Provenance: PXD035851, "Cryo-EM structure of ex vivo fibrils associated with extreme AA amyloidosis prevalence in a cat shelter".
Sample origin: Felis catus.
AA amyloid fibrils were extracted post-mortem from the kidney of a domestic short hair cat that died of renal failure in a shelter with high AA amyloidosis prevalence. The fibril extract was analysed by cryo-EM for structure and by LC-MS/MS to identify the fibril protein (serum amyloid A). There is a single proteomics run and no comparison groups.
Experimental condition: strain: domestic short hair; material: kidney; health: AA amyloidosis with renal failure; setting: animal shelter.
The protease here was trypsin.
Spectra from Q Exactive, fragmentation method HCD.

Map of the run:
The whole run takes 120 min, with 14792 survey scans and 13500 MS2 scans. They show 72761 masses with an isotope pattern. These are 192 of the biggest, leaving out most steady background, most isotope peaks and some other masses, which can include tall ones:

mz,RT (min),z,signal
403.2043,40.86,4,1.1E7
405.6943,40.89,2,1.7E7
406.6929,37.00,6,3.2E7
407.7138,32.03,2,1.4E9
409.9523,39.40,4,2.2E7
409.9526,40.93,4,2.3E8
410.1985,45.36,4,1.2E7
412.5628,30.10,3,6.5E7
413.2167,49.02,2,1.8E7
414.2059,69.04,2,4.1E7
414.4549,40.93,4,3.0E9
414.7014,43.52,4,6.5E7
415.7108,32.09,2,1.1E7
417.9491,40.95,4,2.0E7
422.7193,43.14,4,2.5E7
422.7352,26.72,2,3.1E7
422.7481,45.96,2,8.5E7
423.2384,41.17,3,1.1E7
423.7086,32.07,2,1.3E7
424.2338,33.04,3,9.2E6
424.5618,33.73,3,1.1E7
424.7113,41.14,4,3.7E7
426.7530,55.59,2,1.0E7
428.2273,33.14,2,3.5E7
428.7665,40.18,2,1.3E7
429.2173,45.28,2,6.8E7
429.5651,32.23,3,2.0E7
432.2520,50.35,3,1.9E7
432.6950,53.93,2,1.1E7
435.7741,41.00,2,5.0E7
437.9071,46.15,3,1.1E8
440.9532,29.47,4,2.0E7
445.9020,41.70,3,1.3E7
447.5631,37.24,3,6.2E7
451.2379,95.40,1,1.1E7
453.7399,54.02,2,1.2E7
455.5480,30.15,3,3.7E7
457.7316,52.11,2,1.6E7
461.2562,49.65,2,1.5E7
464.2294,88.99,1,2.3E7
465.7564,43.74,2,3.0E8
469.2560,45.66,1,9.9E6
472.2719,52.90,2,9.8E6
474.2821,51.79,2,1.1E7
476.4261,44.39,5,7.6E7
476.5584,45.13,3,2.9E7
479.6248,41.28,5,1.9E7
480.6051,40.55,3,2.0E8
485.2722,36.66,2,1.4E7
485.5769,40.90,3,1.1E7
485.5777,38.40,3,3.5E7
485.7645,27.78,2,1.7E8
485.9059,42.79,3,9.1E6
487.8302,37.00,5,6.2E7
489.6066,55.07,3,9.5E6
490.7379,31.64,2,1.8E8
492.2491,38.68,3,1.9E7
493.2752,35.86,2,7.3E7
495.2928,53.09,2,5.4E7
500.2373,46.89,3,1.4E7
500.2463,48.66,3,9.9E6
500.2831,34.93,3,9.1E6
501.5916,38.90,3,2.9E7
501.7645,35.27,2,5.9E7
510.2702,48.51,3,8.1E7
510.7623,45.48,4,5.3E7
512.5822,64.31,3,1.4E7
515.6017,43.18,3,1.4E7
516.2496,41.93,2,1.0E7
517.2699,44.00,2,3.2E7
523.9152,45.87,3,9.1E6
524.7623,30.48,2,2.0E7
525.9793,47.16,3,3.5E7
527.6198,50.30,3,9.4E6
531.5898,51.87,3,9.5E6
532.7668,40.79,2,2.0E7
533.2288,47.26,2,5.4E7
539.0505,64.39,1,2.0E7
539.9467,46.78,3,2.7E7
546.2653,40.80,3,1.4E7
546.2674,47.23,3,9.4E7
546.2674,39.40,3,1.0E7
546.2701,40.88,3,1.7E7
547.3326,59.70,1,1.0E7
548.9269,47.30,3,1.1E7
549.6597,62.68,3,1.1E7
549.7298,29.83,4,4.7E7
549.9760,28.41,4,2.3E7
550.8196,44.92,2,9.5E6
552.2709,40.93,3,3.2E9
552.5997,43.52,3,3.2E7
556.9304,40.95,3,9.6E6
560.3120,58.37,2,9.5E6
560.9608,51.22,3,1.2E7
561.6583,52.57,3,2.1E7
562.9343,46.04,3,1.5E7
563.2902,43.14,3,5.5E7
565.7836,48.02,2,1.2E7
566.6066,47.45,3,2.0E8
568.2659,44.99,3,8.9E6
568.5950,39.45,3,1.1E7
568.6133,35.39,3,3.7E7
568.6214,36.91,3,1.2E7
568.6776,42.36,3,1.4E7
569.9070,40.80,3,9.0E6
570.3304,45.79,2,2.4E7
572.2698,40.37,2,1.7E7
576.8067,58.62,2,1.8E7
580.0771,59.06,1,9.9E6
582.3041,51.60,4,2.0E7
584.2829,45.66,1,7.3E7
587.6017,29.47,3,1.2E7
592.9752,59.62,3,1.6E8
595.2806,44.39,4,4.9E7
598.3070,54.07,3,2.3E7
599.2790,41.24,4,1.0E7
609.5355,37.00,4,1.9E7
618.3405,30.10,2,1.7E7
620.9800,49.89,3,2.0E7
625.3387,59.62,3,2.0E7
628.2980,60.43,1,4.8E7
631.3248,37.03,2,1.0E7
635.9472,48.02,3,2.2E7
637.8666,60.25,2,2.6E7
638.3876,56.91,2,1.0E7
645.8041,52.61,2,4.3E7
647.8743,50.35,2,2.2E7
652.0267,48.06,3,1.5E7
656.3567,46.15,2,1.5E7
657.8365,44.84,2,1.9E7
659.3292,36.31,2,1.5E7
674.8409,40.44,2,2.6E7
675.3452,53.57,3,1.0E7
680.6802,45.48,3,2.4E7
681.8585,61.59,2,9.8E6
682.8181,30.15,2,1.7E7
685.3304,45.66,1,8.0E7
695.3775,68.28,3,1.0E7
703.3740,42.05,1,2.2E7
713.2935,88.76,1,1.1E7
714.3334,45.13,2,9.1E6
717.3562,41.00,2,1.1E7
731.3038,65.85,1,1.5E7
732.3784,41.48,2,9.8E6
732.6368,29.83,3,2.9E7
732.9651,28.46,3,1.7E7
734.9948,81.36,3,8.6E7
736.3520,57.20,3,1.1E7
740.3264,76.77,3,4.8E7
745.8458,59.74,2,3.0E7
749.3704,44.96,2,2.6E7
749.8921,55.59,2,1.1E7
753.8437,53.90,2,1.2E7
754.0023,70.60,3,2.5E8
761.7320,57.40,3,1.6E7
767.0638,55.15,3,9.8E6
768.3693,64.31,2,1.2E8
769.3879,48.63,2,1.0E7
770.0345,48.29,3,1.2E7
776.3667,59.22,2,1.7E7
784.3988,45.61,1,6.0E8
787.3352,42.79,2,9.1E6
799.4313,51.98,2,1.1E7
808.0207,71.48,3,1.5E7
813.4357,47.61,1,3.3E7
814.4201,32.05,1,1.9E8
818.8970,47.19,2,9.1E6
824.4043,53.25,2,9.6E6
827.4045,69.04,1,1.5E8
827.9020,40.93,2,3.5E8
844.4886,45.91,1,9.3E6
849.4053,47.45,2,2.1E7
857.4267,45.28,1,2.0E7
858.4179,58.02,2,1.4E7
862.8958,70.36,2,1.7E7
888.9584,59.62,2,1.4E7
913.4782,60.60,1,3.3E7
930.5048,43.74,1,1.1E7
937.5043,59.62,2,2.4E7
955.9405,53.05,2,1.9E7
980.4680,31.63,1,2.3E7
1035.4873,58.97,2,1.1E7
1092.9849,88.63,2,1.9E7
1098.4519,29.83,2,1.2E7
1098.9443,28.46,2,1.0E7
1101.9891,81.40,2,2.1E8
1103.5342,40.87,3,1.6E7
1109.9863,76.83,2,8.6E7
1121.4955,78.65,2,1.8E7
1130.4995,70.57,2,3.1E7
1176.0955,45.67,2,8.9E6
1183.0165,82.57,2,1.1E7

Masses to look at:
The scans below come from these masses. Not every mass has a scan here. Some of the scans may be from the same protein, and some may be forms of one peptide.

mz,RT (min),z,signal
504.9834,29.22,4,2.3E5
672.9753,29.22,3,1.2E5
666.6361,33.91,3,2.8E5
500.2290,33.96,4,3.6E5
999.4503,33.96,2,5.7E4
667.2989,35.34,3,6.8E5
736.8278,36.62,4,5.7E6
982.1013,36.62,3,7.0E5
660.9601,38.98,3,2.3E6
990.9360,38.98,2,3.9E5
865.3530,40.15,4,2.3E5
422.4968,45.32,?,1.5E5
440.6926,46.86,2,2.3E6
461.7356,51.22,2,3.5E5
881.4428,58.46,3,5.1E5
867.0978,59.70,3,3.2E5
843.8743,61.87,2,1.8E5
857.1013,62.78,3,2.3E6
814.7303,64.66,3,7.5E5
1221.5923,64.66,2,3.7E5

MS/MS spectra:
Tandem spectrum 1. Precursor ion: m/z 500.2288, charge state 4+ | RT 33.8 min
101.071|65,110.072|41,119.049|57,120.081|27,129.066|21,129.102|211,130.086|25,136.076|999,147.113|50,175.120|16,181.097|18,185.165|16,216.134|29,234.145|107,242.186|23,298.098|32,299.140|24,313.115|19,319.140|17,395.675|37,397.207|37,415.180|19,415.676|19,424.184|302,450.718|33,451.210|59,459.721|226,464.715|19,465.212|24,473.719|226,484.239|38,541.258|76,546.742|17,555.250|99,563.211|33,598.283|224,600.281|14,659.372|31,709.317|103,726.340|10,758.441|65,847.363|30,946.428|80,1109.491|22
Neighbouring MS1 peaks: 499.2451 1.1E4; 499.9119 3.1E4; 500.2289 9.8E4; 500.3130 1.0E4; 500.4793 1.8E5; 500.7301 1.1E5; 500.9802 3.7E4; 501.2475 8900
Annotated peaks: {"Imm-Q": 101.071, "Imm-H": 110.072, "internal AG": 129.066, "y1-H2O": 129.102, "y1-NH3": 130.086, "Imm-Y": 136.076, "y1": 147.113, "y2-H2O": 216.134, "y2": 234.145, "b2": 298.098, "b7++": 395.675, "y3": 397.207, "b8-H2O++": 415.180, "b8-NH3++": 415.676, "b8++": 424.184, "b9-H2O++": 464.715, "b9++": 473.719, "y4": 484.239, "y5": 541.258, "b10-NH3++": 546.742, "b10++": 555.250, "b5": 563.211, "y6": 598.283, "y7-NH3": 709.317, "y7": 726.340, "b8": 847.363, "b9": 946.428, "b10": 1109.491}
Best candidate: C[Carbamidomethyl]HAGHLNGVYYQGGSYSK
Reliability: 99%

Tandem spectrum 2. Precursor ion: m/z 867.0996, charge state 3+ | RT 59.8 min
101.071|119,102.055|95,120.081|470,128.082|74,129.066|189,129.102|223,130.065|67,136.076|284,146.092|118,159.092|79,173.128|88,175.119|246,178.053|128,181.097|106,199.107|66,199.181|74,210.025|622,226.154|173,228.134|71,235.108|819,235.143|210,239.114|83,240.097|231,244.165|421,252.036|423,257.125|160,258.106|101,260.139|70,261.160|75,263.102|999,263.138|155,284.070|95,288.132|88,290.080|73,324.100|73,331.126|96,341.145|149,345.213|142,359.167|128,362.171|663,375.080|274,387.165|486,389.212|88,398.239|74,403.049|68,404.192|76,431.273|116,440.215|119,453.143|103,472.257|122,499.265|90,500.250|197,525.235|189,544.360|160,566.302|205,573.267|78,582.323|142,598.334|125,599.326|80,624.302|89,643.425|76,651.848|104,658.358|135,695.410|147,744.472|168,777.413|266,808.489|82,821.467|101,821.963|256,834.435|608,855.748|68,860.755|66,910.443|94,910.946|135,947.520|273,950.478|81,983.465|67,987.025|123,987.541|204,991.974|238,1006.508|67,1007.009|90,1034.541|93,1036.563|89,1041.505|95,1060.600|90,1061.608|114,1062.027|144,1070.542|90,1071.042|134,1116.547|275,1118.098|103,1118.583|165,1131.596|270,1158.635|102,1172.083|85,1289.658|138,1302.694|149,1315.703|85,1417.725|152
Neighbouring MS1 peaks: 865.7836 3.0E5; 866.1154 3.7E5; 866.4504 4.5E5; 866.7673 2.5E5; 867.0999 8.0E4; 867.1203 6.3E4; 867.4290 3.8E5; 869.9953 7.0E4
Annotated peaks: {"a1": 101.071, "Imm-E": 102.055, "Imm-F": 120.081, "Imm-Y": 136.076, "Imm-W": 159.092, "y1": 175.119, "b2-H2O": 239.114, "b2-NH3": 240.097, "b2": 257.125, "b3-NH3": 387.165, "b3": 404.192, "y3": 431.273, "internal YC[Carbamidomethyl]E": 453.143, "b4-H2O": 499.265, "b4-NH3": 500.250, "y4": 544.360, "b5-H2O": 598.334, "b5-NH3": 599.326, "y5": 643.425, "y12++": 651.848, "y6": 744.472, "prec-H2O+++": 860.755, "y16++": 910.443, "y16++ 13C": 910.946, "y17-NH3++": 983.465, "y17++": 991.974, "y18++": 1041.505, "y10": 1158.635, "y12": 1302.694, "y13": 1417.725}
Best candidate: QQFLVYC[Carbamidomethyl]EIDGSGNGWTVLQKR picked at isotope +1
Reliability: 99%

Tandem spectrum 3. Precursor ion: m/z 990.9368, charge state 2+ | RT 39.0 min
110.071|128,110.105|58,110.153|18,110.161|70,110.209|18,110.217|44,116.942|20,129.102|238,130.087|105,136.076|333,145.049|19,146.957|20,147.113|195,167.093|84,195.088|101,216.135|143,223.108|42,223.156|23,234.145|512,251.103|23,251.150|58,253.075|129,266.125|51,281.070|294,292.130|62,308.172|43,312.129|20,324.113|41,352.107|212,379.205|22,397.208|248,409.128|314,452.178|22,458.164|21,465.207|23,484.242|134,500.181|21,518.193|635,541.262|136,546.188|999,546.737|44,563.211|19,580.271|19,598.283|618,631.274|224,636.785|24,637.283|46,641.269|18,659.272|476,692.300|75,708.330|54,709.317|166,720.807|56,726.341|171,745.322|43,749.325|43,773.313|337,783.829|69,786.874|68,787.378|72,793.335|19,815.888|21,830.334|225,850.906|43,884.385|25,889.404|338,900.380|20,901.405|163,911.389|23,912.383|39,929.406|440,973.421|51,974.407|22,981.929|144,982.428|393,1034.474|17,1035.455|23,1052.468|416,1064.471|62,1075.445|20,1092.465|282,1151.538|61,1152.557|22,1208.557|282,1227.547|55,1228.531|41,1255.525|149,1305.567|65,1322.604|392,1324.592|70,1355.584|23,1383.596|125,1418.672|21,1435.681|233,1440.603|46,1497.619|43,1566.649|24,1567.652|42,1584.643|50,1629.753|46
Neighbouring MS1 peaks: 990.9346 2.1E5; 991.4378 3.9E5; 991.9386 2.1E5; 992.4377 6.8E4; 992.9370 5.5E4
Relative to scan 1, this peptide measures about 17.03 Da lighter. Shared peaks include scan 1's y1, y2, y3, y4, y5, y6 and y7. Shifted by that mass, divided by the ion's charge: that scan's b2 to 281.070, b5 to 546.188, b8 to 830.334, b9 to 929.406, b9++ to 465.207.
Annotated peaks: {"Imm-H": 110.071, "y1-H2O": 129.102, "y1-NH3": 130.087, "Imm-Y": 136.076, "y1": 147.113, "internal GH-CO": 167.093, "internal GH": 195.088, "y2-H2O": 216.135, "internal SY-CO": 223.108, "internal HL-CO": 223.156, "y2": 234.145, "internal SY": 251.103, "internal HL": 251.150, "a2": 253.075, "internal HAG": 266.125, "b2": 281.070, "internal YQ": 292.130, "internal GHL": 308.172, "a3": 324.113, "b3": 352.107, "y3": 397.208, "b4": 409.128, "b9++": 465.207, "y4": 484.242, "a5": 518.193, "y5": 541.262, "b5": 546.188, "b10++": 546.737, "y6-H2O": 580.271, "y6": 598.283, "a6": 631.274, "b6": 659.272, "b12++": 692.300, "y7-H2O": 708.330, "y7-NH3": 709.317, "b13++": 720.807, "y7": 726.341, "a7": 745.322, "b14++": 749.325, "b7": 773.313, "b15-H2O++": 783.829, "y14++": 786.874, "y14++ 13C": 787.378, "b8": 830.334, "y16++": 850.906, "y8": 889.404, "a9": 901.405, "b9-H2O": 911.389, "b9-NH3": 912.383, "b9": 929.406, "prec-H2O++": 981.929, "prec-NH3++": 982.428, "y9": 1052.468, "a10": 1064.471, "b10-NH3": 1075.445, "b10": 1092.465, "y10": 1151.538, "y11": 1208.557, "b11": 1255.525, "y12-NH3": 1305.567, "y12": 1322.604, "b12": 1383.596, "y13-NH3": 1418.672, "y13": 1435.681, "b13": 1440.603, "b14": 1497.619, "b15-H2O": 1566.649, "b15-NH3": 1567.652, "y15": 1629.753}
Best candidate: C[Pyro-carbamidomethyl]HAGHLNGVYYQGGSYSK
Reliability: 75%

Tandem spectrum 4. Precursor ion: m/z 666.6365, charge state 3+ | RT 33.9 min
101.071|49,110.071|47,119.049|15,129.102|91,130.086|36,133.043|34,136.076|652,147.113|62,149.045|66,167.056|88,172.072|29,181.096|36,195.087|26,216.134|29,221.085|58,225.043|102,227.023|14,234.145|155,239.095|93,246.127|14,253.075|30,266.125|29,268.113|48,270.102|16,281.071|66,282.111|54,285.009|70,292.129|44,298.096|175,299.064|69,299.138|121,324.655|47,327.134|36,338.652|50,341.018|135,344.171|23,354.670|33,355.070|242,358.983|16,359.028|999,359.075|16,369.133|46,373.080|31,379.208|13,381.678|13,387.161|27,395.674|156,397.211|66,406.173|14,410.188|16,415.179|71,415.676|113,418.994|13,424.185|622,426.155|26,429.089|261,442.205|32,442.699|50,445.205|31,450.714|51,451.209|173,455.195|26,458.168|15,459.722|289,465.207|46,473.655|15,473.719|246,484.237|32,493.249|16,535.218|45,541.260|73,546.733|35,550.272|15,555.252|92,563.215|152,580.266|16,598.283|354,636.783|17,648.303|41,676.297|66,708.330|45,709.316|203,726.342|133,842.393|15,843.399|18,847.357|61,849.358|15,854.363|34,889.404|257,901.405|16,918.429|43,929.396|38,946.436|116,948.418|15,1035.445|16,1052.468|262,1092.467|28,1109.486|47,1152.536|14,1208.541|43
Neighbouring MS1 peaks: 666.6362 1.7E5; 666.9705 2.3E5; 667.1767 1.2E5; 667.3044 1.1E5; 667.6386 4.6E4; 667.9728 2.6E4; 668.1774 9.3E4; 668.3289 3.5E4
Same neutral mass as scan 1, at another charge and at about the same time. The peaks in common include that scan's b10++, y1, y2, y3, y4, y5, y6 and y7.
Annotated peaks: {"Imm-Q": 101.071, "Imm-H": 110.071, "y1-H2O": 129.102, "y1-NH3": 130.086, "a1": 133.043, "Imm-Y": 136.076, "y1": 147.113, "internal NG": 172.072, "internal GH": 195.087, "y2-H2O": 216.134, "y2": 234.145, "internal HAG": 266.125, "a2": 270.102, "b5++": 282.111, "internal YQ": 292.129, "b2": 298.096, "internal YY-CO": 299.138, "internal YY": 327.134, "b6++": 338.652, "y7-H2O++": 354.670, "b3": 369.133, "internal AGHL": 379.208, "b7-NH3++": 387.161, "b7++": 395.674, "y3": 397.211, "internal YQGG": 406.173, "b8-H2O++": 415.179, "b8-NH3++": 415.676, "b8++": 424.185, "b4": 426.155, "y8++": 445.205, "internal YYQ": 455.195, "b9-NH3++": 465.207, "b9++": 473.719, "y4": 484.237, "a5": 535.218, "y5": 541.260, "b10-NH3++": 546.733, "b10++": 555.252, "b5": 563.215, "y6-H2O": 580.266, "y6": 598.283, "b11++": 636.783, "a6": 648.303, "b6": 676.297, "y7-H2O": 708.330, "y7-NH3": 709.316, "y7": 726.342, "y16-NH3++": 842.393, "b8": 847.357, "y8": 889.404, "b9-NH3": 929.396, "b9": 946.436, "y9-NH3": 1035.445, "y9": 1052.468, "b10-NH3": 1092.467, "b10": 1109.486}
Best candidate: C[Carbamidomethyl]HAGHLNGVYYQGGSYSK
Reliability: 99%

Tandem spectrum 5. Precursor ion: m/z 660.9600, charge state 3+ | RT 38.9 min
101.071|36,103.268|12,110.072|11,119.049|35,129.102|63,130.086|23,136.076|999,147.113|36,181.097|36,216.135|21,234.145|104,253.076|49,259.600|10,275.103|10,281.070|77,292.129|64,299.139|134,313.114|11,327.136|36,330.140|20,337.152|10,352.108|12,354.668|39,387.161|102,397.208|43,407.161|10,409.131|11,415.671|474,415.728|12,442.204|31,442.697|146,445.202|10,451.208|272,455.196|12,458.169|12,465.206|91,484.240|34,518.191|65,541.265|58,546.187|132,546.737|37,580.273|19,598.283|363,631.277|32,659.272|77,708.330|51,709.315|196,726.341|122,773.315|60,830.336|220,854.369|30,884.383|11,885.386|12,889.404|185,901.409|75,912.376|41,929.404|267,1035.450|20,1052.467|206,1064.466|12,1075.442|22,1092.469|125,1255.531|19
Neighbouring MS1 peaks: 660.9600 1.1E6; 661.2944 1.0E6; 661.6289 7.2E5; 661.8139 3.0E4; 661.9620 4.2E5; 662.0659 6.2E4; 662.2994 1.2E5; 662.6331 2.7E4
Relative to scan 1, the neutral mass is about 17.03 Da lighter. Shared peaks include scan 1's y1, y2, y3, y4, y5, y6 and y7. Moved by the same mass, divided by the ion's charge: that scan's b2 to 281.070, b5 to 546.187, b7++ to 387.161, b8 to 830.336, b8++ to 415.671.
Annotated peaks: {"Imm-Q": 101.071, "Imm-H": 110.072, "y1-H2O": 129.102, "y1-NH3": 130.086, "Imm-Y": 136.076, "y1": 147.113, "y2-H2O": 216.135, "y2": 234.145, "a2": 253.076, "b2": 281.070, "internal YQ": 292.129, "internal YY-CO": 299.139, "internal YY": 327.136, "b6++": 330.140, "b3": 352.108, "y7-H2O++": 354.668, "b7++": 387.161, "y3": 397.208, "b8-NH3++": 407.161, "b4": 409.131, "b8++": 415.671, "y8++": 445.202, "internal YYQ": 455.196, "b9++": 465.206, "y4": 484.240, "a5": 518.191, "y5": 541.265, "b5": 546.187, "b10++": 546.737, "y6-H2O": 580.273, "y6": 598.283, "a6": 631.277, "b6": 659.272, "y7-H2O": 708.330, "y7-NH3": 709.315, "y7": 726.341, "b7": 773.315, "b8": 830.336, "y8": 889.404, "a9": 901.409, "b9-NH3": 912.376, "b9": 929.404, "y9-NH3": 1035.450, "y9": 1052.467, "a10": 1064.466, "b10-NH3": 1075.442, "b10": 1092.469, "b11": 1255.531}
Best candidate: C[Pyro-carbamidomethyl]HAGHLNGVYYQGGSYSK
Reliability: 75%

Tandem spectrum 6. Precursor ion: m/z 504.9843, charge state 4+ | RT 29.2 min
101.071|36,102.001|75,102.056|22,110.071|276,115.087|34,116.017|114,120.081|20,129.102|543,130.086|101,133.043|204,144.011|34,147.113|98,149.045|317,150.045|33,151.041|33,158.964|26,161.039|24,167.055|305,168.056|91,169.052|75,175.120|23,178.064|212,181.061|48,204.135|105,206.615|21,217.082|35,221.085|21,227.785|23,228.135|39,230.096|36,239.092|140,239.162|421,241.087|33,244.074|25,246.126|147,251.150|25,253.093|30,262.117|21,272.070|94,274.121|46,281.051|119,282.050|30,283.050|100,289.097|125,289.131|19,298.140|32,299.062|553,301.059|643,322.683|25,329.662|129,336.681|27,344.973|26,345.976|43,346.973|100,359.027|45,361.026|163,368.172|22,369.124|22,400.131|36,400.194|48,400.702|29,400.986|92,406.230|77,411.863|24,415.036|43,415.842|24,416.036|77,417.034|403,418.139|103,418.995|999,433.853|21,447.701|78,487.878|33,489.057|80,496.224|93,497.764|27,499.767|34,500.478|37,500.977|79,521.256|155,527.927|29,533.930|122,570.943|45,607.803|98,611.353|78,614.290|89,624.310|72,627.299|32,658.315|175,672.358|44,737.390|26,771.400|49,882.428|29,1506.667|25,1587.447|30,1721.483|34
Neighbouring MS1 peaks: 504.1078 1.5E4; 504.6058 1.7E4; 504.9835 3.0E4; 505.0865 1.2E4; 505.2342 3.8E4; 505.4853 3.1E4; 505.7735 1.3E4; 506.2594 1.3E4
Annotated peaks: {"Imm-Q": 101.071, "Imm-E": 102.056, "Imm-H": 110.071, "y1-H2O": 129.102, "y1-NH3": 130.086, "a1": 133.043, "y1": 147.113, "y2": 204.135, "b2-NH3": 272.070, "b2": 289.097, "y6++": 329.662, "b3-H2O": 400.131, "y14++++": 400.702, "y4": 406.230, "b3": 418.139, "y9++": 499.767, "prec-H2O++++": 500.478, "y5": 521.256, "y14+++": 533.930, "y11++": 607.803, "y6": 658.315, "y7": 771.400, "y8-NH3": 882.428}
Best candidate: C[Carbamidomethyl]QEPC[Carbamidomethyl]KDTVQIHDTTGK
Reliability: 99%

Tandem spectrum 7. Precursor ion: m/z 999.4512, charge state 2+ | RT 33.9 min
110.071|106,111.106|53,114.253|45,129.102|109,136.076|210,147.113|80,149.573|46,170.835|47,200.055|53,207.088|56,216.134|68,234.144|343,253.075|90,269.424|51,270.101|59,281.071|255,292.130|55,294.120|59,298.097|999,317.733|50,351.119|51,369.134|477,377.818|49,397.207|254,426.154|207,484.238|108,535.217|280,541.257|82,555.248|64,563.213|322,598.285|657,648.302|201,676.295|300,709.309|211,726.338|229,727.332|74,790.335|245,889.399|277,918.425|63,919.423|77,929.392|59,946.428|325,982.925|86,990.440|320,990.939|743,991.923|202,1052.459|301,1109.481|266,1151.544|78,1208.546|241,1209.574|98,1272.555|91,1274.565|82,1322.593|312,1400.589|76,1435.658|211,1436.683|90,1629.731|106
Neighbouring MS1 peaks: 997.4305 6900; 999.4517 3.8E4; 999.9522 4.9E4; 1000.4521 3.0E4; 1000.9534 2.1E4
Same neutral mass as scan 4, in a different charge state and at about the same time. Recurring here: that scan's y2, y3, y4, y5, y6, y7, y8 and y9.
Annotated peaks: {"Imm-H": 110.071, "y1-H2O": 129.102, "Imm-Y": 136.076, "y1": 147.113, "y2-H2O": 216.134, "y2": 234.144, "a2": 270.101, "internal YQ": 292.130, "b2": 298.097, "b3-H2O": 351.119, "b3": 369.134, "y3": 397.207, "b4": 426.154, "y4": 484.238, "a5": 535.217, "y5": 541.257, "b10++": 555.248, "b5": 563.213, "y6": 598.285, "a6": 648.302, "b6": 676.295, "y7-NH3": 709.309, "y7": 726.338, "b7": 790.335, "y8": 889.399, "y17++": 919.423, "b9-NH3": 929.392, "b9": 946.428, "prec-H2O++": 990.440, "prec-NH3++": 990.939, "y9": 1052.459, "b10": 1109.481, "y10": 1151.544, "y11": 1208.546, "b11": 1272.555, "y12": 1322.593, "b12": 1400.589, "y13": 1435.658}
Best candidate: C[Carbamidomethyl]HAGHLNGVYYQGGSYSK
Reliability: 99%

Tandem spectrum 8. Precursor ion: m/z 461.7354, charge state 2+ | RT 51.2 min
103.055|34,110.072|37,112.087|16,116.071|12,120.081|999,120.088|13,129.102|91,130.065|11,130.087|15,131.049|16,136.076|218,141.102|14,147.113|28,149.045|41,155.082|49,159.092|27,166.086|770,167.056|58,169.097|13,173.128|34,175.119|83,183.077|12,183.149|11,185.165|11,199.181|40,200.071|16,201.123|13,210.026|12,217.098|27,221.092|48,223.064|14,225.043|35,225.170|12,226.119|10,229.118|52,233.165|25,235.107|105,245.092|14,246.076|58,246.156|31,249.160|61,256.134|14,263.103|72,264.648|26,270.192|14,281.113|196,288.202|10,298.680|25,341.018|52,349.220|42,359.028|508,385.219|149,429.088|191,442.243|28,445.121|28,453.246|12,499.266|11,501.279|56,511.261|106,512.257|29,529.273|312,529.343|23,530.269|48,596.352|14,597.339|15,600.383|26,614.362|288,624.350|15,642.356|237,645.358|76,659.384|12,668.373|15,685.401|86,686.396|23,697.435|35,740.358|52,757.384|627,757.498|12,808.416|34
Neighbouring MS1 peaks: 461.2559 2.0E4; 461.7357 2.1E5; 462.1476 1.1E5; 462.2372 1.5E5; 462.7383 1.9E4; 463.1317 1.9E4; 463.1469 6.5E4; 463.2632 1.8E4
Annotated peaks: {"Imm-R-NH3": 112.087, "Imm-F": 120.081, "y1": 166.086, "internal SL-CO": 173.128, "internal SL": 201.123, "internal LD": 229.118, "b5-H2O++": 256.134, "y2-H2O": 263.103, "b2": 270.192, "y2": 281.113, "b3": 385.219, "b4": 442.243, "a5": 501.279, "b5-H2O": 511.261, "b5": 529.273, "a6": 614.362, "b6-H2O": 624.350, "b6": 642.356, "b7-NH3": 740.358, "b7": 757.384}
Best candidate: RLDGSLDF
Reliability: 99%

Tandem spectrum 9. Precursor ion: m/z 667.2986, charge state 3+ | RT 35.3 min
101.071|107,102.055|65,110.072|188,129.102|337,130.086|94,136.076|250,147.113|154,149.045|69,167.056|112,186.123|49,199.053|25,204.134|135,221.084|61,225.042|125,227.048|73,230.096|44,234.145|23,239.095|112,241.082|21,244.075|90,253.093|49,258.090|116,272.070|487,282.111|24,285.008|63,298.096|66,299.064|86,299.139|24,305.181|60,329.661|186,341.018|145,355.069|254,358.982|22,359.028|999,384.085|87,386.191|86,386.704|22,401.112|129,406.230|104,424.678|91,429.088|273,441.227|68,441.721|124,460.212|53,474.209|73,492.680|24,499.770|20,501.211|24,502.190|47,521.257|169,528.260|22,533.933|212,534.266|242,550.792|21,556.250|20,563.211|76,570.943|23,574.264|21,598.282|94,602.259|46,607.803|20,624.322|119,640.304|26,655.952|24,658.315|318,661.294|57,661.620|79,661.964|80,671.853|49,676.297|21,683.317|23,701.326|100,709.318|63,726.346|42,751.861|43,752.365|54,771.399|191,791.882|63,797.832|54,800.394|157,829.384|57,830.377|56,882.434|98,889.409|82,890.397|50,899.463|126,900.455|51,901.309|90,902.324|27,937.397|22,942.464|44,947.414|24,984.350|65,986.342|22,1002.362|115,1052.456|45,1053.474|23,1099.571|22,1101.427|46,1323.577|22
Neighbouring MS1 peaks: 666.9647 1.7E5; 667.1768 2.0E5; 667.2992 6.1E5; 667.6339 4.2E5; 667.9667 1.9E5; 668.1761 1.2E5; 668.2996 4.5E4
Compared with scan 6, the neutral mass is about 17.03 Da lighter. Recurring here: scan 6's y4, y5, y6, y6++, y7, y9++, y11++ and y14+++. Shifted by that mass: that scan's b2 to 272.070, b3 to 401.112.
Annotated peaks: {"Imm-Q": 101.071, "Imm-E": 102.055, "Imm-H": 110.072, "y1-H2O": 129.102, "y1-NH3": 130.086, "y1": 147.113, "y2-H2O": 186.123, "y2": 204.134, "a2": 244.075, "b2": 272.070, "y3": 305.181, "y6++": 329.661, "b3-NH3": 384.085, "b3": 401.112, "y4": 406.230, "y8-H2O++": 441.227, "y8-NH3++": 441.721, "b8-H2O++": 492.680, "y9++": 499.770, "internal PC[Carbamidomethyl]KD": 501.211, "y5": 521.257, "y14+++": 533.933, "y14+++ 13C": 534.266, "internal PC[Carbamidomethyl]KDT": 602.259, "y11++": 607.803, "y6-H2O": 640.304, "y6": 658.315, "prec-H2O+++": 661.294, "prec-NH3+++": 661.620, "y12++": 671.853, "internal PC[Carbamidomethyl]KDTV": 701.326, "y13++": 751.861, "y13++ 13C": 752.365, "y7": 771.399, "y14-NH3++": 791.882, "b13++": 797.832, "y14++": 800.394, "y8-NH3": 882.434, "y8": 899.463, "b7": 901.309, "b8-H2O": 984.350, "b8": 1002.362, "y10": 1099.571, "b9": 1101.427}
Best candidate: C[Carbamidomethyl]Q[Ammonia-loss]EPC[Carbamidomethyl]KDTVQIHDTTGK
Reliability: 75%

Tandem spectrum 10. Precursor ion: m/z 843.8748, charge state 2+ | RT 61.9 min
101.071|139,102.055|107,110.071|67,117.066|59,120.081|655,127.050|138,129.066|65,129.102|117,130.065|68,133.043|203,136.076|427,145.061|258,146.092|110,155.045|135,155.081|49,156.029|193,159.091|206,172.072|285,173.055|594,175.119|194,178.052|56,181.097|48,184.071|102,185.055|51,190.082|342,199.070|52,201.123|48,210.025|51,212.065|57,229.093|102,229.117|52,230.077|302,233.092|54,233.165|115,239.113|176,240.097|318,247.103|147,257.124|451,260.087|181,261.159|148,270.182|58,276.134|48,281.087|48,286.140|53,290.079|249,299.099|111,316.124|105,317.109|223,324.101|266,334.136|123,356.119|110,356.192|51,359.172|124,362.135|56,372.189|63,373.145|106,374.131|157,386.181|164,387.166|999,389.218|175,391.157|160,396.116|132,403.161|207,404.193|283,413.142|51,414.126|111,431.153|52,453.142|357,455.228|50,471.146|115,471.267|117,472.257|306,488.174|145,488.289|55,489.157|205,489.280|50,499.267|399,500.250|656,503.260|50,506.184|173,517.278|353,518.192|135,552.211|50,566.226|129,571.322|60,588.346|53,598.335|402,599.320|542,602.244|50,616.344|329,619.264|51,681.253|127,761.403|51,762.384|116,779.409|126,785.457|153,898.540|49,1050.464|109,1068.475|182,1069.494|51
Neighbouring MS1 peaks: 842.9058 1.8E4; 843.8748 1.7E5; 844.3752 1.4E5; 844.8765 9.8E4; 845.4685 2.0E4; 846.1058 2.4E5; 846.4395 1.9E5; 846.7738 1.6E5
Annotated peaks: {"a1": 101.071, "Imm-E": 102.055, "internal GS-CO": 117.066, "Imm-F": 120.081, "internal GS-H2O": 127.050, "Imm-C(cam)": 133.043, "Imm-Y": 136.076, "internal GS": 145.061, "y2-H2O": 172.072, "y2-NH3": 173.055, "y2": 190.082, "internal ID-CO": 201.123, "y3-H2O": 229.093, "internal ID": 229.117, "y3-NH3": 230.077, "internal FL-CO": 233.165, "b2-H2O": 239.113, "b2-NH3": 240.097, "y3": 247.103, "b2": 257.124, "internal DGS": 260.087, "internal FL": 261.159, "internal QF": 276.134, "internal IDG": 286.140, "internal C[Carbamidomethyl]E": 290.079, "y4-H2O": 316.124, "y4-NH3": 317.109, "internal YC[Carbamidomethyl]": 324.101, "y4": 334.136, "y5-H2O": 373.145, "y5-NH3": 374.131, "b3-H2O": 386.181, "b3-NH3": 387.166, "internal QFL": 389.218, "y5": 391.157, "internal C[Carbamidomethyl]EI": 403.161, "b3": 404.193, "internal YC[Carbamidomethyl]E": 453.142, "y6-H2O": 488.174, "internal QFLV": 488.289, "y6-NH3": 489.157, "a4": 489.280, "b4-H2O": 499.267, "b4-NH3": 500.250, "y6": 506.184, "b4": 517.278, "internal C[Carbamidomethyl]EID": 518.192, "internal VYC[Carbamidomethyl]E": 552.211, "internal YC[Carbamidomethyl]EI": 566.226, "a5": 588.346, "b5-H2O": 598.335, "b5-NH3": 599.320, "y7-NH3": 602.244, "b5": 616.344, "y7": 619.264, "b6-H2O": 761.403, "b6-NH3": 762.384, "b6": 779.409, "b8-H2O": 1050.464, "b8": 1068.475}
Best candidate: QQFLVYC[Carbamidomethyl]EIDGSGNG
Reliability: 99%

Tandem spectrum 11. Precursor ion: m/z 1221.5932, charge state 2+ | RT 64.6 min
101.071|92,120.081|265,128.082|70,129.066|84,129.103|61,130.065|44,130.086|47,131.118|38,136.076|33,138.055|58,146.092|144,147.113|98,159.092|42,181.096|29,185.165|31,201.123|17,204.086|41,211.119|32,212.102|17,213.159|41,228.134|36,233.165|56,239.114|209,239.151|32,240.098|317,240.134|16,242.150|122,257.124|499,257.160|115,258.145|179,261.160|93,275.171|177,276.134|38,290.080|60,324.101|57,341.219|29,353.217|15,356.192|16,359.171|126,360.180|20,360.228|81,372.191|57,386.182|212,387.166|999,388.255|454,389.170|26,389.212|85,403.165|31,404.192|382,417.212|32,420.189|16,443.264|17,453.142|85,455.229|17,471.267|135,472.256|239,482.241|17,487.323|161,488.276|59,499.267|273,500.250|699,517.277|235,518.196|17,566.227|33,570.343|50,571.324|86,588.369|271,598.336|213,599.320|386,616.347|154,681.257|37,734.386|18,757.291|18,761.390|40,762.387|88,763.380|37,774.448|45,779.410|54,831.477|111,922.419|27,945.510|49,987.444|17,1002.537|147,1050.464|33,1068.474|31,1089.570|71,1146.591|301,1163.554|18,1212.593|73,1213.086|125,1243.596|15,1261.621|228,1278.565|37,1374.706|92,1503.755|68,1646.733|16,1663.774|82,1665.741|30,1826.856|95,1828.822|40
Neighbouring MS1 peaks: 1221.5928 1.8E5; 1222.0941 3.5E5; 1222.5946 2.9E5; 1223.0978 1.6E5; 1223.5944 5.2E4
Compared with scan 10, the neutral mass is about 755.44 Da heavier. Shared peaks include scan 10's b2, b3, b4, b5, b6 and b8. Shifted by that mass: scan 10's y2 to 945.510 (y8 here), y3 to 1002.537 (y9 here), y4 to 1089.570 (y10 here), y5 to 1146.591 (y11 here), y6 to 1261.621 (y12 here).
Annotated peaks: {"a1": 101.071, "Imm-F": 120.081, "y1-H2O": 129.103, "y1-NH3": 130.086, "Imm-Y": 136.076, "y1": 147.113, "Imm-W": 159.092, "internal LV-CO": 185.165, "internal TV": 201.123, "internal LV": 213.159, "internal FL-CO": 233.165, "b2-H2O": 239.114, "b2-NH3": 240.098, "internal LQ": 242.150, "b2": 257.124, "y2-H2O": 257.160, "y2-NH3": 258.145, "internal FL": 261.160, "y2": 275.171, "internal QF": 276.134, "internal C[Carbamidomethyl]E": 290.080, "internal YC[Carbamidomethyl]": 324.101, "internal VLQ": 341.219, "internal FLV": 360.228, "b3-H2O": 386.182, "b3-NH3": 387.166, "y3": 388.255, "internal C[Carbamidomethyl]EI": 403.165, "b3": 404.192, "internal YC[Carbamidomethyl]E": 453.142, "y4": 487.323, "b4-H2O": 499.267, "b4-NH3": 500.250, "b4": 517.277, "internal YC[Carbamidomethyl]EI": 566.227, "y5": 588.369, "b5-H2O": 598.336, "b5-NH3": 599.320, "b5": 616.347, "b6-H2O": 761.390, "b6-NH3": 762.387, "y6": 774.448, "b6": 779.410, "y7": 831.477, "b7-NH3": 922.419, "y8": 945.510, "y9": 1002.537, "b8-H2O": 1050.464, "b8": 1068.474, "y10": 1089.570, "y11": 1146.591, "b9-H2O": 1163.554, "prec-H2O++": 1212.593, "prec-NH3++": 1213.086, "y12-H2O": 1243.596, "y12": 1261.621, "y13": 1374.706, "y14": 1503.755, "y15-NH3": 1646.733, "y15": 1663.774, "y16": 1826.856}
Best candidate: QQFLVYC[Carbamidomethyl]EIDGSGNGWTVLQK
Reliability: 99%

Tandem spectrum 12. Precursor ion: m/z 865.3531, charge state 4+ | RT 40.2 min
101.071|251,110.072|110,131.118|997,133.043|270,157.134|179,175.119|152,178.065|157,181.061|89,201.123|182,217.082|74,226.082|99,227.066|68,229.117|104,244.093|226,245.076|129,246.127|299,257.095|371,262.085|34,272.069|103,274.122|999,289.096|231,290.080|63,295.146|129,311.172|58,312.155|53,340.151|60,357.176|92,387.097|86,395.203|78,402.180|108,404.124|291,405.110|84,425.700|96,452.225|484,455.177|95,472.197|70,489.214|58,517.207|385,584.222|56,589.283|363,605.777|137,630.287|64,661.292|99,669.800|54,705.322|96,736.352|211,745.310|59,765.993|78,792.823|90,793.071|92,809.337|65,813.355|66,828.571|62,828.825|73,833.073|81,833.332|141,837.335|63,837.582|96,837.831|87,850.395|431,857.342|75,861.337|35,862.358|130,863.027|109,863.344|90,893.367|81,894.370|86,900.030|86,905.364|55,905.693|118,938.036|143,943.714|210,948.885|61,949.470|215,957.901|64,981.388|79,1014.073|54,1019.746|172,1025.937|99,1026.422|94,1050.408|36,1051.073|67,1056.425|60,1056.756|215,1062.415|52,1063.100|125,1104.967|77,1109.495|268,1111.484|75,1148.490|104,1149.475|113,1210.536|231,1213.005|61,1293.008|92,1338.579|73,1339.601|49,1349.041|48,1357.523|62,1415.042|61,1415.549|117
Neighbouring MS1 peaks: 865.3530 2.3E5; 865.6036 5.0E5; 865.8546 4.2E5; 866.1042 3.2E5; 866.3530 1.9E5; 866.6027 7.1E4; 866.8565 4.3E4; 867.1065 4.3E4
Annotated peaks: {"Imm-Q": 101.071, "Imm-H": 110.072, "Imm-C(cam)": 133.043, "y1": 175.119, "internal DI-CO": 201.123, "internal ES": 217.082, "internal DE-H2O": 227.066, "internal DI": 229.117, "internal QD": 244.093, "internal DE": 245.076, "y6+++": 246.127, "internal TC[Carbamidomethyl]": 262.085, "internal EC[Carbamidomethyl]-H2O": 272.069, "b2": 274.122, "internal C[Carbamidomethyl]Q": 289.096, "internal EC[Carbamidomethyl]": 290.080, "y5++": 295.146, "internal QDI": 357.176, "internal DEC[Carbamidomethyl]-H2O": 387.097, "y3": 395.203, "b3": 402.180, "internal C[Carbamidomethyl]QD": 404.124, "internal DEC[Carbamidomethyl]": 405.110, "y7++": 425.700, "y4": 452.225, "a4": 489.214, "b4": 517.207, "y5": 589.283, "y10++": 605.777, "b5": 630.287, "y11-NH3++": 661.292, "y11++": 669.800, "y12++": 705.322, "y6": 736.352, "b6": 745.310, "y20+++": 765.993, "y14++": 813.355, "b14-NH3++": 828.825, "b14++": 837.335, "b14++ 13C": 837.831, "y7": 850.395, "b7-NH3": 857.342, "y22+++": 862.358, "y15++": 893.367, "y23+++": 905.364, "y23+++ 13C": 905.693, "y24+++": 943.714, "y16-NH3++": 948.885, "y8": 949.470, "y25+++": 981.388, "y26+++": 1019.746, "y17++": 1025.937, "y27+++": 1062.415, "y19++": 1104.967, "y9": 1109.495, "y20++": 1148.490, "y10": 1210.536, "y21++": 1213.005, "y22++": 1293.008, "y11": 1338.579, "y23-NH3++": 1349.041, "y23++": 1357.523, "y24++": 1415.042, "y24++ 13C": 1415.549}
Best candidate: LC[Carbamidomethyl]QDIDEC[Carbamidomethyl]ESGTHQC[Carbamidomethyl]SEAQTC[Carbamidomethyl]VNFHGGYR
Reliability: 99%

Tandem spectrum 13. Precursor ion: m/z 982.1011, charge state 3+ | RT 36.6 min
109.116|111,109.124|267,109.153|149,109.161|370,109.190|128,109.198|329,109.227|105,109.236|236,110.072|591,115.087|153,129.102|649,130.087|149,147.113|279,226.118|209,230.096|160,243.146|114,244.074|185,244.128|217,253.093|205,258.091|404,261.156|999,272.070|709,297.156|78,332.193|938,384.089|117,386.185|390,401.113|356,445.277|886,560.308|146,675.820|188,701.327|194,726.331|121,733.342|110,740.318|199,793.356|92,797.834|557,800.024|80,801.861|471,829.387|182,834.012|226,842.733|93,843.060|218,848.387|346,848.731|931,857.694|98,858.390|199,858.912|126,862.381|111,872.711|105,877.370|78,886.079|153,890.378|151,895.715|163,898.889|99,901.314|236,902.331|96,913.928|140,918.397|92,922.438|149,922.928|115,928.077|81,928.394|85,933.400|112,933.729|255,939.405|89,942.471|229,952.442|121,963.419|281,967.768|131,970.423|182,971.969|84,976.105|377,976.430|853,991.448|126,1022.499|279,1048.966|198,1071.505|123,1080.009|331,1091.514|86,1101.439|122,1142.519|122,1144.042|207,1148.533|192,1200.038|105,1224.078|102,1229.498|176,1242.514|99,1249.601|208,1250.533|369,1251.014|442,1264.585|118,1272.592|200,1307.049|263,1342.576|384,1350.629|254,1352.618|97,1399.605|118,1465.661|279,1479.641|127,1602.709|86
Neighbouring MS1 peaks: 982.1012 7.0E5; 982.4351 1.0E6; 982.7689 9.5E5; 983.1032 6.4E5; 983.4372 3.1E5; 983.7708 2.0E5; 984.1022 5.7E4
Annotated peaks: {"Imm-H": 110.072, "y1-H2O": 129.102, "y1-NH3": 130.087, "y1": 147.113, "internal PC[Carbamidomethyl]-CO": 230.096, "y2-H2O": 243.146, "a2": 244.074, "y2-NH3": 244.128, "internal HD": 253.093, "internal PC[Carbamidomethyl]": 258.091, "y2": 261.156, "b2": 272.070, "y3": 332.193, "b3-NH3": 384.089, "internal PC[Carbamidomethyl]K": 386.185, "b3": 401.113, "y4": 445.277, "y5": 560.308, "y12++": 675.820, "internal PC[Carbamidomethyl]KDTV": 701.327, "y13++": 733.342, "b12++": 740.318, "y14-NH3++": 793.356, "b13++": 797.834, "y14++": 801.861, "y7": 848.387, "y22+++": 848.731, "y15++": 858.390, "b15-NH3++": 890.378, "b15++": 898.889, "b7": 901.314, "y16-NH3++": 913.928, "b16-H2O++": 918.397, "y16++": 922.438, "y8": 963.419, "y17++": 971.969, "prec-H2O+++": 976.105, "prec-NH3+++": 976.430, "b17++": 991.448, "y18++": 1022.499, "b18++": 1048.966, "y19-NH3++": 1071.505, "y19++": 1080.009, "y9": 1091.514, "b9": 1101.439, "y20++": 1144.042, "y10": 1148.533, "y21++": 1224.078, "b10": 1229.498, "y11": 1249.601, "b21++": 1250.533, "y22++": 1272.592, "b22++": 1307.049, "b11": 1342.576, "y12": 1350.629, "b24++": 1399.605, "y13": 1465.661, "b12": 1479.641, "y14": 1602.709}
Best candidate: C[Carbamidomethyl]Q[Ammonia-loss]EPC[Carbamidomethyl]KDTVQIHDTTGKDC[Carbamidomethyl]QDIANK
Reliability: 75%

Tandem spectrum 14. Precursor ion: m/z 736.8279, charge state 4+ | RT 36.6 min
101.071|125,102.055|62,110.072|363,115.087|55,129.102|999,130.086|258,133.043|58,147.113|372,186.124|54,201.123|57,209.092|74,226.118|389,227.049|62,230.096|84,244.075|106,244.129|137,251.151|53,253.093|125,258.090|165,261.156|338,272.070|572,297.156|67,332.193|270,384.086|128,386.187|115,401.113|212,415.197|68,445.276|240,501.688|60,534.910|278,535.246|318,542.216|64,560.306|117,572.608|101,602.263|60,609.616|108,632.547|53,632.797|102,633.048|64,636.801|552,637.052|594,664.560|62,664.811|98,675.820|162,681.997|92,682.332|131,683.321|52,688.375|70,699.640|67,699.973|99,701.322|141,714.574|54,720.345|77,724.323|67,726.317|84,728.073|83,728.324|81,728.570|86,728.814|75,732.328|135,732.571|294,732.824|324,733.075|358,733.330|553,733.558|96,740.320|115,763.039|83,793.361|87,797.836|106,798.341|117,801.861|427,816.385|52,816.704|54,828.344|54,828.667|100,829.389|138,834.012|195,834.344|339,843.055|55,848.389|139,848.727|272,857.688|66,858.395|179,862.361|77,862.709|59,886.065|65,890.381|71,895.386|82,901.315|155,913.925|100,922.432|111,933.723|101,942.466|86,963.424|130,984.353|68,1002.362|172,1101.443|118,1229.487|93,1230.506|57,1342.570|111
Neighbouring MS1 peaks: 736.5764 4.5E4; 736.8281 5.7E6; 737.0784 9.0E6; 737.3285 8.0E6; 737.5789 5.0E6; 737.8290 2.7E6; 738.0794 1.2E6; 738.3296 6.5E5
Annotated peaks: {"Imm-Q": 101.071, "Imm-E": 102.055, "Imm-H": 110.072, "y1-H2O": 129.102, "y1-NH3": 130.086, "a1": 133.043, "y1": 147.113, "internal GK": 186.124, "internal TV": 201.123, "internal PC[Carbamidomethyl]-CO": 230.096, "a2": 244.075, "y2-NH3": 244.129, "internal IH": 251.151, "internal HD": 253.093, "internal PC[Carbamidomethyl]": 258.090, "y2": 261.156, "b2": 272.070, "y3": 332.193, "b3-NH3": 384.086, "internal PC[Carbamidomethyl]K": 386.187, "b3": 401.113, "y4": 445.276, "b8++": 501.688, "y14+++": 534.910, "y14+++ 13C": 535.246, "b9-H2O++": 542.216, "y5": 560.306, "y15+++": 572.608, "internal PC[Carbamidomethyl]KDT": 602.263, "y22++++": 636.801, "y22++++ 13C": 637.052, "y12++": 675.820, "y18+++": 681.997, "y18+++ 13C": 682.332, "b18+++": 699.640, "b18+++ 13C": 699.973, "y19+++": 720.345, "y13-H2O++": 724.323, "prec-H2O++++": 732.328, "prec-NH3++++": 732.571, "prec-NH3++++ 13C": 732.824, "prec-NH3++++ 13C2": 733.075, "y13++": 733.330, "b12++": 740.320, "y20+++": 763.039, "y14-NH3++": 793.361, "b13++": 797.836, "b13++ 13C": 798.341, "y14++": 801.861, "y21+++": 816.385, "b21+++": 834.012, "b21+++ 13C": 834.344, "y7": 848.389, "y22+++": 848.727, "y15++": 858.395, "b15-NH3++": 890.381, "b23+++": 895.386, "b7": 901.315, "y16-NH3++": 913.925, "y16++": 922.432, "y8": 963.424, "b8-H2O": 984.353, "b8": 1002.362, "b9": 1101.443, "b10": 1229.487, "b11": 1342.570}
Best candidate: C[Carbamidomethyl]Q[Ammonia-loss]EPC[Carbamidomethyl]KDTVQIHDTTGKDC[Carbamidomethyl]QDIANK
Reliability: 75%

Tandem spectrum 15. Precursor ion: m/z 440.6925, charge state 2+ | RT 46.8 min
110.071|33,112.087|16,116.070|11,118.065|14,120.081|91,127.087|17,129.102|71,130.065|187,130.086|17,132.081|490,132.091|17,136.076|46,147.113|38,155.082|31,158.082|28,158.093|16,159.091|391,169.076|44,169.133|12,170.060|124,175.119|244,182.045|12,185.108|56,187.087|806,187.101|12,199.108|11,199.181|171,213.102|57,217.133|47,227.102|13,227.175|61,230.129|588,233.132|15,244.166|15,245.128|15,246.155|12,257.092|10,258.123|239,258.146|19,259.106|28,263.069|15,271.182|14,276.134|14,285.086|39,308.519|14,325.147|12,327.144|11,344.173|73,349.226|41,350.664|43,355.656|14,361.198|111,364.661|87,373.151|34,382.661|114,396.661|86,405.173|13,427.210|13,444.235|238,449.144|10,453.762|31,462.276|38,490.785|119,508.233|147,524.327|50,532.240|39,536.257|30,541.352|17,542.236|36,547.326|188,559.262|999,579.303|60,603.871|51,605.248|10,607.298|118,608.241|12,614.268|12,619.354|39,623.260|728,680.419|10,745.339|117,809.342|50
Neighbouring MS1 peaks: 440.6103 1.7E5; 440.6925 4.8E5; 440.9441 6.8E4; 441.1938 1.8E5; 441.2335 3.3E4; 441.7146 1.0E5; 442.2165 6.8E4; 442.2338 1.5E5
Annotated peaks: none
Best candidate: no peptide assigned

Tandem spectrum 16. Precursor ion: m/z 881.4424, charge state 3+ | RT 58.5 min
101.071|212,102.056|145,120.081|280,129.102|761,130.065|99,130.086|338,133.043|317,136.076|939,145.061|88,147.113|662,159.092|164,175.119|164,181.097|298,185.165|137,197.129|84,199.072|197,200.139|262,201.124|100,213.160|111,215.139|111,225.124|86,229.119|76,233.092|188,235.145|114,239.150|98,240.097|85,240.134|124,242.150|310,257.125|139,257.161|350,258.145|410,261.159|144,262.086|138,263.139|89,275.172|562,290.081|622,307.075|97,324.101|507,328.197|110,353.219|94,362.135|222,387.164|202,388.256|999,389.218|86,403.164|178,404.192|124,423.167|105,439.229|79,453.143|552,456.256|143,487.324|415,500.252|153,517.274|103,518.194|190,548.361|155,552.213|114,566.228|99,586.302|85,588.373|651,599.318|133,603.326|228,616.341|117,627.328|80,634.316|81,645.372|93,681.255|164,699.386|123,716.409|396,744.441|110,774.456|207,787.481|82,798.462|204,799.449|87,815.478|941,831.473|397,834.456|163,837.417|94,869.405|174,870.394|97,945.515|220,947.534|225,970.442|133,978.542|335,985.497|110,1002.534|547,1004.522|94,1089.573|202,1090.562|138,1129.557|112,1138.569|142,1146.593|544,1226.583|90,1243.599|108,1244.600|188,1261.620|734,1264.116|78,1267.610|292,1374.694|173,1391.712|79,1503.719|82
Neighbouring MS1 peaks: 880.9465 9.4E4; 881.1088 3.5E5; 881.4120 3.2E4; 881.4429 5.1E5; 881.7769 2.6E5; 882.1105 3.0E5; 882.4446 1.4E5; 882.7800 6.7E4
Annotated peaks: {"Imm-Q": 101.071, "Imm-E": 102.056, "Imm-F": 120.081, "y1-H2O": 129.102, "y1-NH3": 130.086, "Imm-C(cam)": 133.043, "Imm-Y": 136.076, "internal GS": 145.061, "y1": 147.113, "Imm-W": 159.092, "internal LV-CO": 185.165, "b2": 200.139, "internal TV": 201.124, "internal LV": 213.160, "internal ID": 229.119, "internal VY-CO": 235.145, "internal LQ": 242.150, "internal QQ": 257.125, "y2-H2O": 257.161, "y2-NH3": 258.145, "internal FL": 261.159, "internal C[Carbamidomethyl]E-CO": 262.086, "internal VY": 263.139, "y2": 275.172, "internal C[Carbamidomethyl]E": 290.081, "internal YC[Carbamidomethyl]": 324.101, "b3": 328.197, "y3": 388.256, "internal QFL": 389.218, "internal C[Carbamidomethyl]EI": 403.164, "internal QQF": 404.192, "internal VYC[Carbamidomethyl]": 423.167, "b4-NH3": 439.229, "internal YC[Carbamidomethyl]E": 453.143, "b4": 456.256, "y4": 487.324, "internal QQFL": 517.274, "internal C[Carbamidomethyl]EID": 518.194, "internal VYC[Carbamidomethyl]E": 552.213, "internal YC[Carbamidomethyl]EI": 566.228, "b5-NH3": 586.302, "y5": 588.373, "b5": 603.326, "b10++": 634.316, "b6-NH3": 699.386, "b6": 716.409, "y6": 774.456, "a7": 787.481, "b7": 815.478, "y7": 831.473, "y8": 945.515, "b8": 978.542, "y9": 1002.534, "y10": 1089.573, "y11-NH3": 1129.557, "b9": 1138.569, "y11": 1146.593, "y12-H2O": 1243.599, "y12-NH3": 1244.600, "y12": 1261.620, "b10": 1267.610, "y13": 1374.694}
Best candidate: AKQQFLVYC[Carbamidomethyl]EIDGSGNGWTVLQK picked at isotope +1
Reliability: 99%

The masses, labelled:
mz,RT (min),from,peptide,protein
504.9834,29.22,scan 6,C[Carbamidomethyl]QEPC[Carbamidomethyl]KDTVQIHDTTGK,FGG
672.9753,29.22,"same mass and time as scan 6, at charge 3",C[Carbamidomethyl]QEPC[Carbamidomethyl]KDTVQIHDTTGK,FGG
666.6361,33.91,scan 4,C[Carbamidomethyl]HAGHLNGVYYQGGSYSK,FGG
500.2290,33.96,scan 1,C[Carbamidomethyl]HAGHLNGVYYQGGSYSK,FGG
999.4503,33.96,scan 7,C[Carbamidomethyl]HAGHLNGVYYQGGSYSK,FGG
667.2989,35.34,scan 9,C[Carbamidomethyl]Q[Ammonia-loss]EPC[Carbamidomethyl]KDTVQIHDTTGK (uncertain),"FGG, if the peptide is right"
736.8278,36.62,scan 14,C[Carbamidomethyl]Q[Ammonia-loss]EPC[Carbamidomethyl]KDTVQIHDTTGKDC[Carbamidomethyl]QDIANK (uncertain),"FGG, if the peptide is right"
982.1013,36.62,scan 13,C[Carbamidomethyl]Q[Ammonia-loss]EPC[Carbamidomethyl]KDTVQIHDTTGKDC[Carbamidomethyl]QDIANK (uncertain),"FGG, if the peptide is right"
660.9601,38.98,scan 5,C[Pyro-carbamidomethyl]HAGHLNGVYYQGGSYSK (uncertain),"FGG, if the peptide is right"
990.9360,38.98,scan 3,C[Pyro-carbamidomethyl]HAGHLNGVYYQGGSYSK (uncertain),"FGG, if the peptide is right"
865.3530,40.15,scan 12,LC[Carbamidomethyl]QDIDEC[Carbamidomethyl]ESGTHQC[Carbamidomethyl]SEAQTC[Carbamidomethyl]VNFHGGYR,EFEMP2
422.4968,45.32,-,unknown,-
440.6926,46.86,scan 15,unknown,-
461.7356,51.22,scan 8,RLDGSLDF,FGG
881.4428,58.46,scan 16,AKQQFLVYC[Carbamidomethyl]EIDGSGNGWTVLQK picked at isotope +1,FGG
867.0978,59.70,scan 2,QQFLVYC[Carbamidomethyl]EIDGSGNGWTVLQKR picked at isotope +1,FGG
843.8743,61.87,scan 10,QQFLVYC[Carbamidomethyl]EIDGSGNG,FGG
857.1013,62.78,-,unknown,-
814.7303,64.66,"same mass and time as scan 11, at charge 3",QQFLVYC[Carbamidomethyl]EIDGSGNGWTVLQK,FGG
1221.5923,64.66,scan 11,QQFLVYC[Carbamidomethyl]EIDGSGNGWTVLQK,FGG

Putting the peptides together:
- Scans 1, 2, 4, 6, 7, 8, 10, 11 and 16: 7 peptides of Fibrinogen C-terminal domain-containing protein (FGG, A0ABI7Z2I8). These scans cover residues 146-162, 185-215 and 350-367 of its 422 residues. Scans 3, 5, 9, 13 and 14 may belong here too.